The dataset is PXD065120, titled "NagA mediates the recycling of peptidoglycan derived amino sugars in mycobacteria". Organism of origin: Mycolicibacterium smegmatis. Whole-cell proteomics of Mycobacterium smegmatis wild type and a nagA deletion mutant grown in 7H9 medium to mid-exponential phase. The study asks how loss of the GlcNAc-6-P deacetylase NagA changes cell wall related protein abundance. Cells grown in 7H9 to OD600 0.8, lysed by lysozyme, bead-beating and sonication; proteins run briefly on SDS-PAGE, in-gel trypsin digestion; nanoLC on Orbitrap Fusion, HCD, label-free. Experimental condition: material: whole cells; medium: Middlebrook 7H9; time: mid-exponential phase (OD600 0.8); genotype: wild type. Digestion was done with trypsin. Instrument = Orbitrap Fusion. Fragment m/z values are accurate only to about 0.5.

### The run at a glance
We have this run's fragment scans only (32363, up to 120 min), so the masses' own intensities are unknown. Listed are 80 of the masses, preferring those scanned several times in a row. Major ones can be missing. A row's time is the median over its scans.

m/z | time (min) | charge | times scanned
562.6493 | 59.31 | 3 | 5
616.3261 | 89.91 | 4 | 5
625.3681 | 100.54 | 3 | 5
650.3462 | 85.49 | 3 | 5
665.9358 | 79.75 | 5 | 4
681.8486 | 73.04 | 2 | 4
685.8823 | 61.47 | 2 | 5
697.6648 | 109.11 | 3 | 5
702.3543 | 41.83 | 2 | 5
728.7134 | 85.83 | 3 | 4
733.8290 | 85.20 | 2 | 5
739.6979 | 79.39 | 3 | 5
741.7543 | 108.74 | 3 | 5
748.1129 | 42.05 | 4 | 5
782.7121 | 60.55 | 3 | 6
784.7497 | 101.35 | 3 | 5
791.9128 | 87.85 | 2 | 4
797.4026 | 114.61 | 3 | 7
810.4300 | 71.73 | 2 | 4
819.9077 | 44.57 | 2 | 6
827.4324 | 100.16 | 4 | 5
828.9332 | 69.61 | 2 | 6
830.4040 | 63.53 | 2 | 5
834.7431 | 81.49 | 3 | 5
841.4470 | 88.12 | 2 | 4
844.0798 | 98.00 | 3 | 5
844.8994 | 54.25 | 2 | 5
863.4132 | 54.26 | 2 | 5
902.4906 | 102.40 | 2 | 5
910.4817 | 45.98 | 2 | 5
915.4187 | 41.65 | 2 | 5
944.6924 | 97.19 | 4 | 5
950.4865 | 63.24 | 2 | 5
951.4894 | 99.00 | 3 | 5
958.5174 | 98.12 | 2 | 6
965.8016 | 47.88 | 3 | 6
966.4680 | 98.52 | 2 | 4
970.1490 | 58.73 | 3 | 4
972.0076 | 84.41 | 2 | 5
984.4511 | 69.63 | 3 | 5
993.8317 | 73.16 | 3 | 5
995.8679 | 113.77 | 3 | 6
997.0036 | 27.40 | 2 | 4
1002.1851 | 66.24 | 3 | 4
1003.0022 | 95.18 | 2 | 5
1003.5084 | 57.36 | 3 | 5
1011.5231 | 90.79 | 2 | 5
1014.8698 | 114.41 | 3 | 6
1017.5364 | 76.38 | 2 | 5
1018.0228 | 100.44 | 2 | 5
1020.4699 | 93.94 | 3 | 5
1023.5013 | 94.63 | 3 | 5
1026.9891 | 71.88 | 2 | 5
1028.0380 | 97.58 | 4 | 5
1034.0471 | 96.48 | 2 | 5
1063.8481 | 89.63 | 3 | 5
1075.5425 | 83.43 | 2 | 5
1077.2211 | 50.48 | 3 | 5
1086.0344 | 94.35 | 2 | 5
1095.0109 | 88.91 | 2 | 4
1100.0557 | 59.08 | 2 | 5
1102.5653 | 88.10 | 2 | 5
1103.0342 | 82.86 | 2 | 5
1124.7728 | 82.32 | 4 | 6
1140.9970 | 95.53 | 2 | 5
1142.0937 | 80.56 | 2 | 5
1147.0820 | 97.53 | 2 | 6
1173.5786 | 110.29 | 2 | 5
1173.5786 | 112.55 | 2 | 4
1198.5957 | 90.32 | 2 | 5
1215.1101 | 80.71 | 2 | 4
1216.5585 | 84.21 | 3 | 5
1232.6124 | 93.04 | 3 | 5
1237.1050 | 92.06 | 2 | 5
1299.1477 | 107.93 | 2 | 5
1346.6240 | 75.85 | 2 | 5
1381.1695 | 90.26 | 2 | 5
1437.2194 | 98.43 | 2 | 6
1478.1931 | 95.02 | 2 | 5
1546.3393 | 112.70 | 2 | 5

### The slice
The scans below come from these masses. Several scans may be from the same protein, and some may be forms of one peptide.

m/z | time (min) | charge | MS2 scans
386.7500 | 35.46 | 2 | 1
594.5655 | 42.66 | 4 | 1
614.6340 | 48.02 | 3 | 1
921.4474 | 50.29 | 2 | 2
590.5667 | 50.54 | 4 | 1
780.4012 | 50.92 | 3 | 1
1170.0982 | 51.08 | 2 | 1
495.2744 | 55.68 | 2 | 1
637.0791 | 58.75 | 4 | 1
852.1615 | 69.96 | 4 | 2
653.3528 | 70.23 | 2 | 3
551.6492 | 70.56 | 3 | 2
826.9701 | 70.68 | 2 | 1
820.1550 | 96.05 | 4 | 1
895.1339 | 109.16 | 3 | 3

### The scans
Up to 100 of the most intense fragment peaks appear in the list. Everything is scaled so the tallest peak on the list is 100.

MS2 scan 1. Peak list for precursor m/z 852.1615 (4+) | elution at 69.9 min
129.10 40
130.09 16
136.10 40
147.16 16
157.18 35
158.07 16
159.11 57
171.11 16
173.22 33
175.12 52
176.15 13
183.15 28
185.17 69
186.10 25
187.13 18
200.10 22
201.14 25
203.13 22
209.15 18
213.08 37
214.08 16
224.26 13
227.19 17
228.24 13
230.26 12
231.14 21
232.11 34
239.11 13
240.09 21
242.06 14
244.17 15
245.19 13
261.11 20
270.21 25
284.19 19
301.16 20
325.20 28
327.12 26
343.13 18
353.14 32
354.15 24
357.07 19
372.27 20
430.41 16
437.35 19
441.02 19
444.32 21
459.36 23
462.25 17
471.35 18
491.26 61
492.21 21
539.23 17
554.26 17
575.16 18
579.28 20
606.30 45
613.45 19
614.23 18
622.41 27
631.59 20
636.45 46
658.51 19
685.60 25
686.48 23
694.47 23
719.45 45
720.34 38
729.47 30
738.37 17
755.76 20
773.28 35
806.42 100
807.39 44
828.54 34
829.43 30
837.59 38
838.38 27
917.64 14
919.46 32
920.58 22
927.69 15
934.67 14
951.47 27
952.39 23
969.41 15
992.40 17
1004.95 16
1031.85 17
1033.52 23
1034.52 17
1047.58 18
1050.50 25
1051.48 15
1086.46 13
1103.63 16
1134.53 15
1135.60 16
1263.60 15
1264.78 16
Annotated peaks: 175.12 = y1 +R, 232.11 = y2 +G, 491.26 = y4 +MQ, 606.30 = y5 +D, 719.45 = y6 +L, 806.42 = y7 +S, 919.46 = y8 +L, 1033.52 = y9 +N, 1263.60 = y11 +TE, 372.27 = b3 +QGW, 622.41 = b5 +LH, 694.47 = b12²⁺, 773.28 = b14²⁺ +SA, 837.59 = b15²⁺ +Q, 157.18 = y1-H2O, 1134.53 = b10-NH3, 828.54 = b15-H2O²⁺, 159.11 = imm. W, 492.21 = y4+i, 807.39 = y7+i, 920.58 = y8+i, 1034.52 = y9+i
Sequence: QGWLHNISSQHVSAQPDGTVTENLSLDMQGR, 0.99

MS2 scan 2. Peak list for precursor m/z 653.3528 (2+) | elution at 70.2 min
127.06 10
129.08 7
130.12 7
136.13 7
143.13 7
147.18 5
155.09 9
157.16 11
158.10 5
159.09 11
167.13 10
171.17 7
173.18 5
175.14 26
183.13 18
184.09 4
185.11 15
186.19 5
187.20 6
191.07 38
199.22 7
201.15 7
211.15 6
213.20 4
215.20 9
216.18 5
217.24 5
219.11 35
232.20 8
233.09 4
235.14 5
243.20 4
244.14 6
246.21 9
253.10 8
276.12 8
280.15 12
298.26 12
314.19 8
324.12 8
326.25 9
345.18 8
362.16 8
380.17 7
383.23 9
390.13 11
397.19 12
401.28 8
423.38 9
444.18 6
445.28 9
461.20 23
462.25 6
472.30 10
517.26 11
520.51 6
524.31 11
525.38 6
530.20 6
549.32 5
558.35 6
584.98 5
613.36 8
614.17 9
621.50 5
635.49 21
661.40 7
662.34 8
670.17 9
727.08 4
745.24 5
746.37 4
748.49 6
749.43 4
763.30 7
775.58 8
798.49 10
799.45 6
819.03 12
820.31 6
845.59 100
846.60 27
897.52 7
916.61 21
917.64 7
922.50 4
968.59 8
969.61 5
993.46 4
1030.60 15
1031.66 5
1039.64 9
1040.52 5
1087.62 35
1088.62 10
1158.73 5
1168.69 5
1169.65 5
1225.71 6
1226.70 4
Annotated peaks: 175.14 = y1 +R, 401.28 = y3 +IL, 472.30 = y4 +A, 635.49 = y5 +Y, 748.49 = y6 +I, 845.59 = y7 +P, 423.38 = y7²⁺, 916.61 = y8 +A, 1030.60 = y9 +N, 1087.62 = y10 +G, 1158.73 = y11 +A, 219.11 = b2 +M(+15.99)A, 276.12 = b3 +G, 390.13 = b4 +N, 461.20 = b5 +A, 558.35 = b6 +P, 157.16 = y1-H2O, 383.23 = y3-H2O, 201.15 = b2-H2O, 444.18 = b5-NH3, 191.07 = a2, 362.16 = a4, 136.13 = imm. Y, 462.25 = b5+i, 846.60 = y7+i, 917.64 = y8+i, 1031.66 = y9+i, 1088.62 = y10+i
Sequence: M(+15.99)AGNAPIYAILR, 0.99

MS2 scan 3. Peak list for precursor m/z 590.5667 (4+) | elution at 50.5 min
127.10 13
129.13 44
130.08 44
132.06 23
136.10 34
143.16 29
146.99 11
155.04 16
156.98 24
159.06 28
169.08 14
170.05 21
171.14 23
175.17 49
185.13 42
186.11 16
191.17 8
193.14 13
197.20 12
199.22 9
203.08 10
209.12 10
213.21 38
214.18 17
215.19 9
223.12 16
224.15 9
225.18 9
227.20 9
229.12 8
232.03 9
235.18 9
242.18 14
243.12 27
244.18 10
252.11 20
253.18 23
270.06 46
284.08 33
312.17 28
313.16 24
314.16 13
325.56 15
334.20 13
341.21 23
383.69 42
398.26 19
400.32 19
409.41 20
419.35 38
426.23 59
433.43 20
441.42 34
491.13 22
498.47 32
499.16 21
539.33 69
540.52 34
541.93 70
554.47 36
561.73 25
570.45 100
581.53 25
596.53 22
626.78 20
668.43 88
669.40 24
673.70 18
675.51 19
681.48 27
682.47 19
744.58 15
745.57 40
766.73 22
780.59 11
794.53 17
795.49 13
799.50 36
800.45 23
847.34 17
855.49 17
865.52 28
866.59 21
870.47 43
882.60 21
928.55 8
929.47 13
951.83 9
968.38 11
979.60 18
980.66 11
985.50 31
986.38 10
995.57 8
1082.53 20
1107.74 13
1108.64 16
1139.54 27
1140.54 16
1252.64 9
Annotated peaks: 175.17 = y1 +R, 312.17 = y2 +H, 426.23 = y3 +N, 539.33 = y4 +L, 668.43 = y5 +E, 799.50 = y6 +M, 870.47 = y7 +A, 985.50 = y8 +D, 1082.53 = y9 +P, 541.93 = y9²⁺, 1139.54 = y10 +G, 570.45 = y10²⁺, 1252.64 = y11 +I, 626.78 = y11²⁺, 242.18 = b2 +LK, 681.48 = b5 +RPW, 341.21 = b5²⁺, 794.53 = b6 +L, 865.52 = b7 +A, 433.43 = b7²⁺, 979.60 = b8 +N, 1107.74 = b9 +Q, 554.47 = b9²⁺, 745.57 = b13²⁺, 159.06 = imm. W, 669.40 = y5+i, 800.45 = y6+i, 980.66 = b8+i, 986.38 = y8+i, 1140.54 = y10+i
Sequence: LKRPWLANQIGPDAMELNHR, 0.99

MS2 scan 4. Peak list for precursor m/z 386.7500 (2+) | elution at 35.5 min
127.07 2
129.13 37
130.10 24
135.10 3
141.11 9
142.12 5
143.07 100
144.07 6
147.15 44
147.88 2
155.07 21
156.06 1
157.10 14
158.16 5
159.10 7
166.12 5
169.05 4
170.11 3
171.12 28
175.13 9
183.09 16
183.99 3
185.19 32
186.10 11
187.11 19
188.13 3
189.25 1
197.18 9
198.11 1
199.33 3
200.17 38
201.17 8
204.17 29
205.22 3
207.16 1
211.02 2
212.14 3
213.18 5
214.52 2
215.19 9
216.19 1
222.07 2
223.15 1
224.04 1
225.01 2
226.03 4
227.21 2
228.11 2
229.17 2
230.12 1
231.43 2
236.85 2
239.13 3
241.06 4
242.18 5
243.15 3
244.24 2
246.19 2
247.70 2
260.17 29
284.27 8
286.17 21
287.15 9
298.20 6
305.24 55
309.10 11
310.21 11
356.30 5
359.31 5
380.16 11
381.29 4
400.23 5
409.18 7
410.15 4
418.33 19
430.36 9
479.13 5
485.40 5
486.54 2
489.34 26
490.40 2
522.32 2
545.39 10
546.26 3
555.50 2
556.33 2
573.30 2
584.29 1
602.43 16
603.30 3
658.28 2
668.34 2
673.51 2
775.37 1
Annotated peaks: 147.15 = y1 +K, 204.17 = y2 +G, 305.24 = y3 +T, 418.33 = y4 +L, 489.34 = y5 +A, 602.43 = y6 +L, 171.12 = b2 +AV, 284.27 = b3 +L, 129.13 = y1-H2O, 187.11 = y2-NH3, 400.23 = y4-H2O, 143.07 = a2, 490.40 = y5+i, 603.30 = y6+i
Sequence: AVLALTGK, 0.99

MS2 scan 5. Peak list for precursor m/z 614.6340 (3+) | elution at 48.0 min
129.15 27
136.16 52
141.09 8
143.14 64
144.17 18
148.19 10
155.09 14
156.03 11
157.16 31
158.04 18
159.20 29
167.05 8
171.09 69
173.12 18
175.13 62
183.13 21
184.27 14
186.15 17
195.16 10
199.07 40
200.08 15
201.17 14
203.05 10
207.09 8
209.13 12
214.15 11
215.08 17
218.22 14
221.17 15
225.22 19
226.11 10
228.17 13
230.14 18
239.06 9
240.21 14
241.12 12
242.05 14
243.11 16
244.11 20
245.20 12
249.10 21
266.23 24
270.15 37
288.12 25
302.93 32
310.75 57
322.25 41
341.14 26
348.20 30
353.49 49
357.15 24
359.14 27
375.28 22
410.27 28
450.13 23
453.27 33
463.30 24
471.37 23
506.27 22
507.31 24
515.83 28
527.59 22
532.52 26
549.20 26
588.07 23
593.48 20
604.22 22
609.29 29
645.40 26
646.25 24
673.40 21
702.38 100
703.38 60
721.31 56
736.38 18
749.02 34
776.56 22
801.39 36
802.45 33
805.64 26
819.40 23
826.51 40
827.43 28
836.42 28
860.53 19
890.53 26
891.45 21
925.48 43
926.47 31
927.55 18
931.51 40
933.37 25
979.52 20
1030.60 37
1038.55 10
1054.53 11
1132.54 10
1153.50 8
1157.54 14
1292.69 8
Annotated peaks: 175.13 = y1 +R, 288.12 = y2 +L, 375.28 = y3 +S, 721.31 = y7, 836.42 = y8 +D, 159.20 = b2 +SA, 322.25 = b3 +Y, 450.13 = b4 +Q, 453.27 = b9²⁺, 157.16 = y1-H2O, 270.15 = y2-H2O, 819.40 = y8-NH3, 141.09 = b2-H2O, 136.16 = imm. Y
Sequence: SAYQTVVVGTDGSDSSLR, 0.99

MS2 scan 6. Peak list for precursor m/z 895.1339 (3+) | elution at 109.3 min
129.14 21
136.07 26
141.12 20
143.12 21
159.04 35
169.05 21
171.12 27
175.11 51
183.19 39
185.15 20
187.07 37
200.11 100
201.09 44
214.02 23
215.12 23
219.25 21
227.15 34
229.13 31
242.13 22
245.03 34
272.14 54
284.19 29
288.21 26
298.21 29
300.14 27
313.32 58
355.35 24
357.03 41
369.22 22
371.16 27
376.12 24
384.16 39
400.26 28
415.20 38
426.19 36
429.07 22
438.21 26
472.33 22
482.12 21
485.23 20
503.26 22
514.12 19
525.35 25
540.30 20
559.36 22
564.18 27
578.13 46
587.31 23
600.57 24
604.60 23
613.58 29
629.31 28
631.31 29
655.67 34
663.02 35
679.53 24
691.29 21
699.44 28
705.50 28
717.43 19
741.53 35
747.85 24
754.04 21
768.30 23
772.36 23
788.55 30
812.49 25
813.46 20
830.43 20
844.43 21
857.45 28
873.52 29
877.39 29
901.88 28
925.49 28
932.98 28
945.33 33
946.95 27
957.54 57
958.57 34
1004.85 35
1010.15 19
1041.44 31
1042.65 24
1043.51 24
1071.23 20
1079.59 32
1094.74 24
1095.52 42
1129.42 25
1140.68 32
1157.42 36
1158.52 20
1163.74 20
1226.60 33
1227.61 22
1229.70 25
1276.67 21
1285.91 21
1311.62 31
Annotated peaks: 175.11 = y1 +R, 525.35 = y5, 812.49 = y8 +TGE, 925.49 = y9 +I, 1140.68 = y12 +GGT, 655.67 = y14²⁺ +GL, 705.50 = y15²⁺ +V, 200.11 = b2 +AQ, 384.16 = b4 +LA, 717.43 = b7 +FGE, 830.43 = b8 +I, 772.36 = b15²⁺, 1226.60 = b25²⁺, 371.16 = y4-NH3, 1071.23 = b22-H2O²⁺, 313.32 = b3 or y3-H2O, 699.44 = b7-H2O or y21³⁺
Sequence: AQLAFGEIMELAVGLGGTITGEHGVGR, 0.99

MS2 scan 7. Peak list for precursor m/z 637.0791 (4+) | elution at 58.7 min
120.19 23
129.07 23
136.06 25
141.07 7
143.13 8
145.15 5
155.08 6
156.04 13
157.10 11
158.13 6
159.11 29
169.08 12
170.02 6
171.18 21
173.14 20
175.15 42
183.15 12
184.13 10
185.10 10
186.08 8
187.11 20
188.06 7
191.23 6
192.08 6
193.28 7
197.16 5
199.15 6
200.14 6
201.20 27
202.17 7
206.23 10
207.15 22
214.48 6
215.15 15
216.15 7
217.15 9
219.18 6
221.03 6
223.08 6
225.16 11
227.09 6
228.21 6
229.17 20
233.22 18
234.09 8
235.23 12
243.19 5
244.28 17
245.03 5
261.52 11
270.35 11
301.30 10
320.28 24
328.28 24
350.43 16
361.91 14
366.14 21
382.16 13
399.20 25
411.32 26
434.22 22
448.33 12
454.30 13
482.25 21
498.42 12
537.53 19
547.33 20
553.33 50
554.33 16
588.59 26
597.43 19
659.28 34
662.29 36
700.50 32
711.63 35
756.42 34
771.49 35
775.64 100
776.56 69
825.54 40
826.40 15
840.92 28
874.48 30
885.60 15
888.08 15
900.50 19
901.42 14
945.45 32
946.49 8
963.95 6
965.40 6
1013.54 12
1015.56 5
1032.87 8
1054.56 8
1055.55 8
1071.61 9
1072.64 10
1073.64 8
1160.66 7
Annotated peaks: 175.15 = y1 +R, 411.32 = y3 +HV, 206.23 = y3²⁺, 482.25 = y4 +A, 553.33 = y5 +A, 700.50 = y6 +F, 771.49 = y7 +A, 900.50 = y8 +E, 1013.54 = y9 +L, 229.17 = b2 +VE, 366.14 = b3 +H, 888.08 = b15²⁺, 1032.87 = b18²⁺ +AFA, 201.20 = a2, 120.19 = imm. F, 136.06 = imm. Y, 554.33 = y5+i
Sequence: VEHLGTRPSYTYQLEAFAAHVR, 0.90

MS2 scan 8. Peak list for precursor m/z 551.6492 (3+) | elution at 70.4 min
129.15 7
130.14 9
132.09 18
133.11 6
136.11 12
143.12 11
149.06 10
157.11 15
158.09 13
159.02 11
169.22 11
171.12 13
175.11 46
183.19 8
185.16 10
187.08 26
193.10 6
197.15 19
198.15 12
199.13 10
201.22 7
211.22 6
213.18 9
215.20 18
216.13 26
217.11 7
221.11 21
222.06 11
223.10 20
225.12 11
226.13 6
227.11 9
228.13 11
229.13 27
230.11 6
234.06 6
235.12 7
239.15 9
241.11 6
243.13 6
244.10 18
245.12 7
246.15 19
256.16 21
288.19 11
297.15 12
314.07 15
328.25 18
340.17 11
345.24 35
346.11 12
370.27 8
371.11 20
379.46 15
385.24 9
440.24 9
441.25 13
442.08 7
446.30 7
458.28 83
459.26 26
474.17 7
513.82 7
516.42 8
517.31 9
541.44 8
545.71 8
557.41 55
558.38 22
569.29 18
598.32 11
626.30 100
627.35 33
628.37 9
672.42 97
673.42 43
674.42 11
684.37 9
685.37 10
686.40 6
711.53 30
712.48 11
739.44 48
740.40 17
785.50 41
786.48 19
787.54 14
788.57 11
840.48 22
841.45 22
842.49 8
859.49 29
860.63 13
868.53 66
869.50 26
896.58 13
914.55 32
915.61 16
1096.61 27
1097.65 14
Annotated peaks: 175.11 = y1 +R, 246.15 = y2 +A, 345.24 = y3 +V, 458.28 = y4 +L, 557.41 = y5 +V, 672.42 = y6 +D, 785.50 = y7 +L, 914.55 = y8 +E, 256.16 = b2 +RV, 440.24 = b4 +PS, 569.29 = b5 +E, 626.30 = b6 +G, 739.44 = b7 +L, 370.27 = b7²⁺, 868.53 = b8 +E, 1096.61 = b10 +LD, 157.11 = y1-H2O, 229.13 = y2-NH3, 328.25 = y3-NH3, 441.25 = y4-NH3, 239.15 = b2-NH3, 129.15 = a1, 228.13 = y2-H2O or a2, 545.71 = precursor-H2O³⁺, 459.26 = y4+i, 558.38 = y5+i, 627.35 = b6+i, 673.42 = y6+i, 740.40 = b7+i, 786.48 = y7+i, 869.50 = b8+i, 915.61 = y8+i, 1097.65 = b10+i
Sequence: RVPSEGLELDVLVAR, 0.99

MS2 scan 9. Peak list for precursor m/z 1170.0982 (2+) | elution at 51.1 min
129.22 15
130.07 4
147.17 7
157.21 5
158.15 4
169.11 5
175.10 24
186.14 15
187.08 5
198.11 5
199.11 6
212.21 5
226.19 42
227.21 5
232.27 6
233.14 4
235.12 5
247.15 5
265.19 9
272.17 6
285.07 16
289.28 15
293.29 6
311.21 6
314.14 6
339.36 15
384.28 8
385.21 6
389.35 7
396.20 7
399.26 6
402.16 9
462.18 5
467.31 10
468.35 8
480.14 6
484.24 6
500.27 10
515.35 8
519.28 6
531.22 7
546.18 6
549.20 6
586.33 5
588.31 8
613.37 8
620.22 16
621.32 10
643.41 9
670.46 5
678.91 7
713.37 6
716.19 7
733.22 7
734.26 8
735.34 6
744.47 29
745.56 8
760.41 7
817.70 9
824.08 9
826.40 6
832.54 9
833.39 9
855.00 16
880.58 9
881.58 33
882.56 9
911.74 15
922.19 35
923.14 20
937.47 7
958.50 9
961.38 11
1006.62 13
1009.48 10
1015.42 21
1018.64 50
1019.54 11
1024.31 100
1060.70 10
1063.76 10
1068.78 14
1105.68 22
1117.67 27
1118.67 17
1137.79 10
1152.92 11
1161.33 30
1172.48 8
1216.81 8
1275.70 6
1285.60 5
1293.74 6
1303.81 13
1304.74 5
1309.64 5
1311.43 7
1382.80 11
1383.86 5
Annotated peaks: 175.10 = y1 +R, 289.28 = y2 +N, 515.35 = y4 +LL, 643.41 = y5 +Q, 744.47 = y6 +T, 881.58 = y7 +H, 1018.64 = y8 +H, 1117.67 = y9 +V, 1216.81 = y10 +V, 1303.81 = y11 +S, 734.26 = y12²⁺ +Y, 855.00 = y15²⁺ +GAN, 911.74 = y16²⁺ +L, 1024.31 = y18²⁺ +PQ, 293.29 = b2 +EY, 157.21 = y1-H2O, 272.17 = y2-NH3, 384.28 = y3-H2O, 817.70 = y14-H2O²⁺, 500.27 = b4-H2O, 613.37 = b5-H2O, 670.46 = b6-H2O, 265.19 = a2, 1293.74 = a12, 1105.68 = y19²⁺ or b10-H2O, 1161.33 = precursor-H2O²⁺, 745.56 = y6+i, 882.56 = y7+i, 1118.67 = y9+i
Sequence: EYPQLGANYSVVHHTQLLNR, 0.99

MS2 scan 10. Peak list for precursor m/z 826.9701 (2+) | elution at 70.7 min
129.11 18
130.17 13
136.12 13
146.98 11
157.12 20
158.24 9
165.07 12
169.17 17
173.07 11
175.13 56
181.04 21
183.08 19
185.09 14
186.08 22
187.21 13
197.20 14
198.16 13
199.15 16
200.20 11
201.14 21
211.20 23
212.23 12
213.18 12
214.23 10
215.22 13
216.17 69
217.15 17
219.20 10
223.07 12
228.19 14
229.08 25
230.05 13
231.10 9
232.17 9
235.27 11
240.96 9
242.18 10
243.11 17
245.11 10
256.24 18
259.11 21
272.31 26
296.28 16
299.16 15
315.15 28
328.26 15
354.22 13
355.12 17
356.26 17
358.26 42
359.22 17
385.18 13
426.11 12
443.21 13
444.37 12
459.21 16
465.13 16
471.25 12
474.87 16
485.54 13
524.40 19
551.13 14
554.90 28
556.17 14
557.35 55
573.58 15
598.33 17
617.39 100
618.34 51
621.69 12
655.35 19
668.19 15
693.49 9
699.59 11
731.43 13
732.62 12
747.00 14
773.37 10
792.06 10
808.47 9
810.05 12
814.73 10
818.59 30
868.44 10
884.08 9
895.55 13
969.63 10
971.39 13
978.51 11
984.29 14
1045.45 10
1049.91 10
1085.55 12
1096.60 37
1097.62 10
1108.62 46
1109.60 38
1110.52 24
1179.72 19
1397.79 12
Same neutral mass as scan 8, at another charge and at about the same time. Recurring here: that scan's b2, b8, b10, y1 and y5.
Annotated peaks: 175.13 = y1 +R, 557.35 = y5, 1397.79 = y13, 699.59 = y13²⁺, 256.24 = b2 +RV, 868.44 = b8, 1096.60 = b10 +LD, 157.12 = y1-H2O, 328.26 = y3-NH3, 129.11 = a1, 228.19 = a2 or y2-H2O, 1097.62 = b10+i
Sequence: RVPSEGLELDVLVAR, 0.90

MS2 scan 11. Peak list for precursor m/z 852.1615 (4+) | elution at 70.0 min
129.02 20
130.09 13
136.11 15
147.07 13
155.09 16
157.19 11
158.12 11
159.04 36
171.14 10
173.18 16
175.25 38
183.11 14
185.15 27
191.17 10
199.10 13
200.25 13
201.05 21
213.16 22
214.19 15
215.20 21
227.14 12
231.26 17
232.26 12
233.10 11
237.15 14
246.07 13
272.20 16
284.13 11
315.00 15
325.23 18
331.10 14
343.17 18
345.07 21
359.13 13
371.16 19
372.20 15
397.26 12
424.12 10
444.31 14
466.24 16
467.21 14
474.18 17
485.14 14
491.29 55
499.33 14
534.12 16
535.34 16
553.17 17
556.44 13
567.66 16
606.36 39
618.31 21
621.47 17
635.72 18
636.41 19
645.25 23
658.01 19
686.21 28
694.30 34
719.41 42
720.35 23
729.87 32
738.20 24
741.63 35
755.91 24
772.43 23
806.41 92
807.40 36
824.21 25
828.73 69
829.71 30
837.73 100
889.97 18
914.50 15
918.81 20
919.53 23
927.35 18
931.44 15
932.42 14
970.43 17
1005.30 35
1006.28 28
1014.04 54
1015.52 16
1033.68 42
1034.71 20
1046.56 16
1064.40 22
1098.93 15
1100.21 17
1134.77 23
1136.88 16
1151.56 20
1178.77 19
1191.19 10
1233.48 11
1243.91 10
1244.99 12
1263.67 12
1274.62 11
Same precursor as scan 1 and at about the same time. The peaks in common include scan 1's y1, y4, y5, y6, y7, y8, y9 and y11.
Annotated peaks: 175.25 = y1 +R, 491.29 = y4 +MQG, 606.36 = y5 +D, 719.41 = y6 +L, 806.41 = y7 +S, 919.53 = y8 +L, 1033.68 = y9 +N, 1263.67 = y11 +TE, 1151.56 = b10, 694.30 = b12²⁺ +HV, 837.73 = b15²⁺ +SAQ, 157.19 = y1-H2O, 215.20 = y2-NH3, 1015.52 = y9-H2O, 159.04 = imm. W, 720.35 = y6+i, 807.40 = y7+i, 1034.71 = y9+i
Sequence: QGWLHNISSQHVSAQPDGTVTENLSLDMQGR, 0.99

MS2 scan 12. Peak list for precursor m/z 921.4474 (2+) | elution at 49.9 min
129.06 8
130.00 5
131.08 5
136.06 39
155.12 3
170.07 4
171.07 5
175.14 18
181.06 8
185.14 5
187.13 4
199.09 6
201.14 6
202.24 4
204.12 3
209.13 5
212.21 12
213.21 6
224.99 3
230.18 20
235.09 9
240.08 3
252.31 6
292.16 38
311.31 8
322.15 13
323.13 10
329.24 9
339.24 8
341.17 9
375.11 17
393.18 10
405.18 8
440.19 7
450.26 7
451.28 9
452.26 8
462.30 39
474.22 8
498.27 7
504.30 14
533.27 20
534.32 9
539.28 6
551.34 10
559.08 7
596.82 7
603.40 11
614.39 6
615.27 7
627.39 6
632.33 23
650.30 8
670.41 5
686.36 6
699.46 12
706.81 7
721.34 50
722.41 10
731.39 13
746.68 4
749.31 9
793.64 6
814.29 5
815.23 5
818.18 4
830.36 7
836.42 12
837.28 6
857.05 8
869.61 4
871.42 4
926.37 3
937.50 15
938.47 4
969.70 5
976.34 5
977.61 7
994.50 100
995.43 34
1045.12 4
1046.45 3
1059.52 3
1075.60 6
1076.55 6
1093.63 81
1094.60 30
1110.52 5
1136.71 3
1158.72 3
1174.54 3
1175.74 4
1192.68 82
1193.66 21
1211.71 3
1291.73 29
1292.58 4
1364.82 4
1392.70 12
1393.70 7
The same neutral mass as scan 5, in a different charge state, but 2 min later. The peaks in common include that scan's b3, b4, y1, y7 and y8.
Annotated peaks: 175.14 = y1 +R, 462.30 = y4 +SSL, 721.34 = y7 +GSD, 836.42 = y8 +D, 937.50 = y9 +T, 994.50 = y10 +G, 1093.63 = y11 +V, 1192.68 = y12 +V, 596.82 = y12²⁺, 1291.73 = y13 +V, 1392.70 = y14 +T, 322.15 = b3 +SAY, 450.26 = b4 +Q, 551.34 = b5 +T, 650.30 = b6 +V, 749.31 = b7 +V, 1075.60 = y11-H2O, 1076.55 = y11-NH3, 1174.54 = y12-H2O, 533.27 = b5-H2O, 632.33 = b6-H2O, 731.39 = b7-H2O, 136.06 = imm. Y, 722.41 = y7+i, 837.28 = y8+i, 938.47 = y9+i, 995.43 = y10+i, 1094.60 = y11+i, 1193.66 = y12+i, 1292.58 = y13+i, 1393.70 = y14+i
Sequence: SAYQTVVVGTDGSDSSLR, 0.99

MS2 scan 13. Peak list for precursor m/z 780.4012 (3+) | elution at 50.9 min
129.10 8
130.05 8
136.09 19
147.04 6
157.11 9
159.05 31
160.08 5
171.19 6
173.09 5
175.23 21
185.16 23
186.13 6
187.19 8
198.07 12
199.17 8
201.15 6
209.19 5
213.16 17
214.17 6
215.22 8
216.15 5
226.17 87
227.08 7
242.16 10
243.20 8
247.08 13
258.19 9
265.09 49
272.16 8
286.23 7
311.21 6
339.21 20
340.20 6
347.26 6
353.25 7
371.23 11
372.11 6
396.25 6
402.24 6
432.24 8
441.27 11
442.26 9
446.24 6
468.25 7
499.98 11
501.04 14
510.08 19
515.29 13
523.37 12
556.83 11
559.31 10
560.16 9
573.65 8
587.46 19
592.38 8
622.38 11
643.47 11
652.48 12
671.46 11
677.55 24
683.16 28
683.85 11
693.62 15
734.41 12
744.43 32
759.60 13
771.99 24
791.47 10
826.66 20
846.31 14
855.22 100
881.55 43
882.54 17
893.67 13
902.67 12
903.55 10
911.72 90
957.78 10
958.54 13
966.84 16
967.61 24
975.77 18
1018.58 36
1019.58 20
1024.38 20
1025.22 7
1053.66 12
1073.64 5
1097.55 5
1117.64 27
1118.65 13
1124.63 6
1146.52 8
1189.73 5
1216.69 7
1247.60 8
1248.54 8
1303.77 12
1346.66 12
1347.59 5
The same neutral mass as scan 9, at another charge and at about the same time. Shared peaks include that scan's y7, y8, y9, y10, y11, y15²⁺, y16²⁺ and y18²⁺.
Annotated peaks: 175.23 = y1 +R, 402.24 = y3 +LN, 515.29 = y4 +L, 258.19 = y4²⁺, 643.47 = y5 +Q, 744.43 = y6 +T, 881.55 = y7 +H, 441.27 = y7²⁺, 1018.58 = y8 +H, 1117.64 = y9 +V, 559.31 = y9²⁺, 1216.69 = y10 +V, 1303.77 = y11 +S, 826.66 = y14²⁺ +ANY, 855.22 = y15²⁺ +G, 911.72 = y16²⁺ +L, 975.77 = y17²⁺ +Q, 1024.38 = y18²⁺ +P, 157.11 = y1-H2O, 272.16 = y2-NH3, 902.67 = y16-H2O²⁺, 265.09 = a2, 652.48 = y11²⁺ or b12-H2O²⁺, 136.09 = imm. Y, 882.54 = y7+i, 1019.58 = y8+i, 1118.65 = y9+i
Sequence: EYPQLGANYSVVHHTQLLNR, 0.99

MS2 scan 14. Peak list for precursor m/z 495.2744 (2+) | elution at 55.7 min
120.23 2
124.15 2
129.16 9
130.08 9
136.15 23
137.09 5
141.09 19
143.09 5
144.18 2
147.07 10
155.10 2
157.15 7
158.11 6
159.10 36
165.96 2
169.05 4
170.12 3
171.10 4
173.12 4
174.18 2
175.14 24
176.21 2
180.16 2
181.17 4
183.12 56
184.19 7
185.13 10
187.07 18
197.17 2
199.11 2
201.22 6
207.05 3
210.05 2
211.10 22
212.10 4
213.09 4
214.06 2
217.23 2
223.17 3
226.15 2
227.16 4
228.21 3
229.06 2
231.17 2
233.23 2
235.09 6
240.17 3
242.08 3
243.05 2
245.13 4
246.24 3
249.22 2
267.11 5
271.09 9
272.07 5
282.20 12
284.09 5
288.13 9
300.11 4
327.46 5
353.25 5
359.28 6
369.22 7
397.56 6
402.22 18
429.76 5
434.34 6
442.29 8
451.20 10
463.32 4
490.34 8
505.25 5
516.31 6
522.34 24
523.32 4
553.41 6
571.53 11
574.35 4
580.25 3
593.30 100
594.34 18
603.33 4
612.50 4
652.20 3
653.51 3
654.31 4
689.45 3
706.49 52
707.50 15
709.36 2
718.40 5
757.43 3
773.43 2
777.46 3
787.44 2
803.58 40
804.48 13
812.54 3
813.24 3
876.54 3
Annotated peaks: 175.14 = y1 +R, 288.13 = y2 +L, 451.20 = y3 +Y, 522.34 = y4 +A, 593.30 = y5 +A, 706.49 = y6 +L, 803.58 = y7 +P, 402.22 = y7²⁺, 187.07 = b2 +GE, 284.09 = b3 +P, 157.15 = y1-H2O, 271.09 = y2-NH3, 689.45 = y6-NH3, 169.05 = b2-H2O, 159.10 = a2, 136.15 = imm. Y, 523.32 = y4+i, 594.34 = y5+i, 707.50 = y6+i, 804.48 = y7+i
Sequence: GEPLAAYLR, 0.99

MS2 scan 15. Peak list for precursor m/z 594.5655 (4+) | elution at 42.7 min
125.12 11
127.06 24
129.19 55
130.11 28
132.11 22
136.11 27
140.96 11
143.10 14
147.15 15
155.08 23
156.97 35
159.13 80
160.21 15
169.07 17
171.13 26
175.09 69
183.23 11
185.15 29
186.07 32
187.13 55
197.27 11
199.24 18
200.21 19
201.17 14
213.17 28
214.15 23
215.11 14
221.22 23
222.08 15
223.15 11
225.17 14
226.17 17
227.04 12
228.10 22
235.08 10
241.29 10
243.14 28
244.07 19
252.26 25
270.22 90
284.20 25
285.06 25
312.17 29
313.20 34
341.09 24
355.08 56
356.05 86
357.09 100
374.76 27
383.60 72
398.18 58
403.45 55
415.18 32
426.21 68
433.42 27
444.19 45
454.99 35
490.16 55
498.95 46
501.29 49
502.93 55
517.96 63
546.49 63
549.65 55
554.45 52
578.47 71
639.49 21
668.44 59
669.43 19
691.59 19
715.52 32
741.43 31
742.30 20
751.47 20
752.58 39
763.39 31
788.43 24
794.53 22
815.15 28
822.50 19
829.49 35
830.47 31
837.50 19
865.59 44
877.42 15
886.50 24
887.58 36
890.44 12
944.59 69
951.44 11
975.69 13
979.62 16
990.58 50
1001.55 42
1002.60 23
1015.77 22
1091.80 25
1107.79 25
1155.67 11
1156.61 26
Against scan 3, the neutral mass is about 16.00 Da heavier. The peaks in common include scan 3's b7²⁺, b8, b9, b9²⁺, y1, y2, y3 and y5. Moved by the same mass, divided by the ion's charge: that scan's y7 to 886.50, y8 to 1001.55, y10 to 1155.67, y10²⁺ to 578.47.
Annotated peaks: 175.09 = y1 +R, 312.17 = y2 +H, 426.21 = y3 +N, 668.44 = y5 +EL, 886.50 = y7 +AM(+15.99), 1001.55 = y8 +D, 1155.67 = y10 +GP, 578.47 = y10²⁺, 398.18 = b3 +LKR, 794.53 = b6 +PWL, 865.59 = b7 +A, 433.42 = b7²⁺, 979.62 = b8 +N, 1107.79 = b9 +Q, 554.45 = b9²⁺, 639.49 = b11²⁺ +IG, 975.69 = b17²⁺, 225.17 = b2-NH3, 159.13 = imm. W, 669.43 = y5+i, 1002.60 = y8+i
Sequence: LKRPWLANQIGPDAM(+15.99)ELNHR, 0.99

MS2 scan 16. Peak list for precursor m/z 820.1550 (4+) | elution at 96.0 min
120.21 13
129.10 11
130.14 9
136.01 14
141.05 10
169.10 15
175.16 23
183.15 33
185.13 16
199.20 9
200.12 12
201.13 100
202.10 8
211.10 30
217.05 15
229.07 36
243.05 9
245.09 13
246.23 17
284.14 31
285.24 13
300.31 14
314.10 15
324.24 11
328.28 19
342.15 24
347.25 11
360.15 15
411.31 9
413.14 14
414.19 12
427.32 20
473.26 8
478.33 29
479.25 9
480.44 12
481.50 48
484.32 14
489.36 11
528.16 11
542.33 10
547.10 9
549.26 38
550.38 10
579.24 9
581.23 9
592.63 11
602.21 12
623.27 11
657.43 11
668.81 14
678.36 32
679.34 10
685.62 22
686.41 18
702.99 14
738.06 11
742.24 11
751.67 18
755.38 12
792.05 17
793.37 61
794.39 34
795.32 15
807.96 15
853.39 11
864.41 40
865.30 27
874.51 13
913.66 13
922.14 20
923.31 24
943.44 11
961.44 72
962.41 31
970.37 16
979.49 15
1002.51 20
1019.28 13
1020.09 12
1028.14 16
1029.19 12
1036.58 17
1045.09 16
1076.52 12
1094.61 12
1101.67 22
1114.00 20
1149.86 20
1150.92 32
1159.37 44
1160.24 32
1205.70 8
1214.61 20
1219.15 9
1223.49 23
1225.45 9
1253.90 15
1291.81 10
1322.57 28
Annotated peaks: 175.16 = y1 +R, 246.23 = y2 +A, 347.25 = y3 +T, 478.33 = y4 +M, 549.26 = y5 +A, 678.36 = y6 +E, 793.37 = y7 +D, 864.41 = y8 +A, 961.44 = y9 +P, 481.50 = y9²⁺, 1076.52 = y10 +D, 1223.49 = y11 +F, 1322.57 = y12 +V, 1114.00 = y21²⁺, 229.07 = b2 +EV, 360.15 = b3 +M, 473.26 = b4 +I, 922.14 = b18²⁺, 1101.67 = b21²⁺ +IVF, 1159.37 = b22²⁺ +D, 943.44 = y9-H2O, 211.10 = b2-H2O, 342.15 = b3-H2O, 1291.81 = b25-H2O²⁺, 201.13 = a2, 1028.14 = y19²⁺ or b20²⁺, 120.21 = imm. F, 479.25 = y4+i, 550.38 = y5+i, 679.34 = y6+i, 794.39 = y7+i, 865.30 = y8+i, 962.41 = y9+i
Sequence: EVMISVIAHAGDGNTHPLIVFDPADEAMTAR, 0.99

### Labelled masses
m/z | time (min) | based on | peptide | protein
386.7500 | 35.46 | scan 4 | AVLALTGK | Glycine cleavage T protein (Aminomethyl transferase) (I7G8V2)
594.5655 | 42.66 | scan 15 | LKRPWLANQIGPDAM(+15.99)ELNHR | Glycolate oxidase FAD-linked subunit (I7FRG0)
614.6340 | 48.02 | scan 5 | SAYQTVVVGTDGSDSSLR | UspA domain protein (I7GAK0)
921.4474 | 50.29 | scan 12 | SAYQTVVVGTDGSDSSLR | UspA domain protein (I7GAK0)
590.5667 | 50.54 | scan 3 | LKRPWLANQIGPDAMELNHR | Glycolate oxidase FAD-linked subunit (I7FRG0)
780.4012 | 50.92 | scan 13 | EYPQLGANYSVVHHTQLLNR | Iron-sulfur-binding reductase (I7FE09)
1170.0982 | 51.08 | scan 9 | EYPQLGANYSVVHHTQLLNR | Iron-sulfur-binding reductase (I7FE09)
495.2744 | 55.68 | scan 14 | GEPLAAYLR | Glycine cleavage T protein (Aminomethyl transferase) (I7G8V2)
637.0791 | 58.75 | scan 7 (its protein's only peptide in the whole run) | VEHLGTRPSYTYQLEAFAAHVR | D-oliose 4-ketoreductase (A0R177) (rests on one peptide)
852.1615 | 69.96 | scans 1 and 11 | QGWLHNISSQHVSAQPDGTVTENLSLDMQGR | Glycine cleavage T protein (Aminomethyl transferase) (I7G8V2)
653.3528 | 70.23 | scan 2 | M(+15.99)AGNAPIYAILR | UspA domain protein (I7GAK0)
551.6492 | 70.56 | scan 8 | RVPSEGLELDVLVAR | Glycine cleavage T protein (Aminomethyl transferase) (I7G8V2)
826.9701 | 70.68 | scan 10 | RVPSEGLELDVLVAR | Glycine cleavage T protein (Aminomethyl transferase) (I7G8V2)
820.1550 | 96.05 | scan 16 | EVMISVIAHAGDGNTHPLIVFDPADEAMTAR | Glycolate oxidase FAD-linked subunit (I7FRG0)
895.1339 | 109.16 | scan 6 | AQLAFGEIMELAVGLGGTITGEHGVGR | Glycolate oxidase FAD-linked subunit (I7FRG0)

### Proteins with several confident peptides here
- Scans 1, 4, 8, 10, 11 and 14: 4 peptides of Glycine cleavage T protein (Aminomethyl transferase) (MSMEI_5642, I7G8V2). These scans cover residues 42-49, 52-82, 105-113 and 169-183 of its 359 residues.
- Scans 2, 5 and 12: 2 peptides of UspA domain protein (MSMEI_3722, I7GAK0). These scans cover residues 2-19 and 61-72 of its 147 residues.
- Scans 3, 6, 15 and 16: 3 peptides of Glycolate oxidase FAD-linked subunit (MSMEI_4909, I7FRG0). These scans cover residues 361-438 of its 455 residues.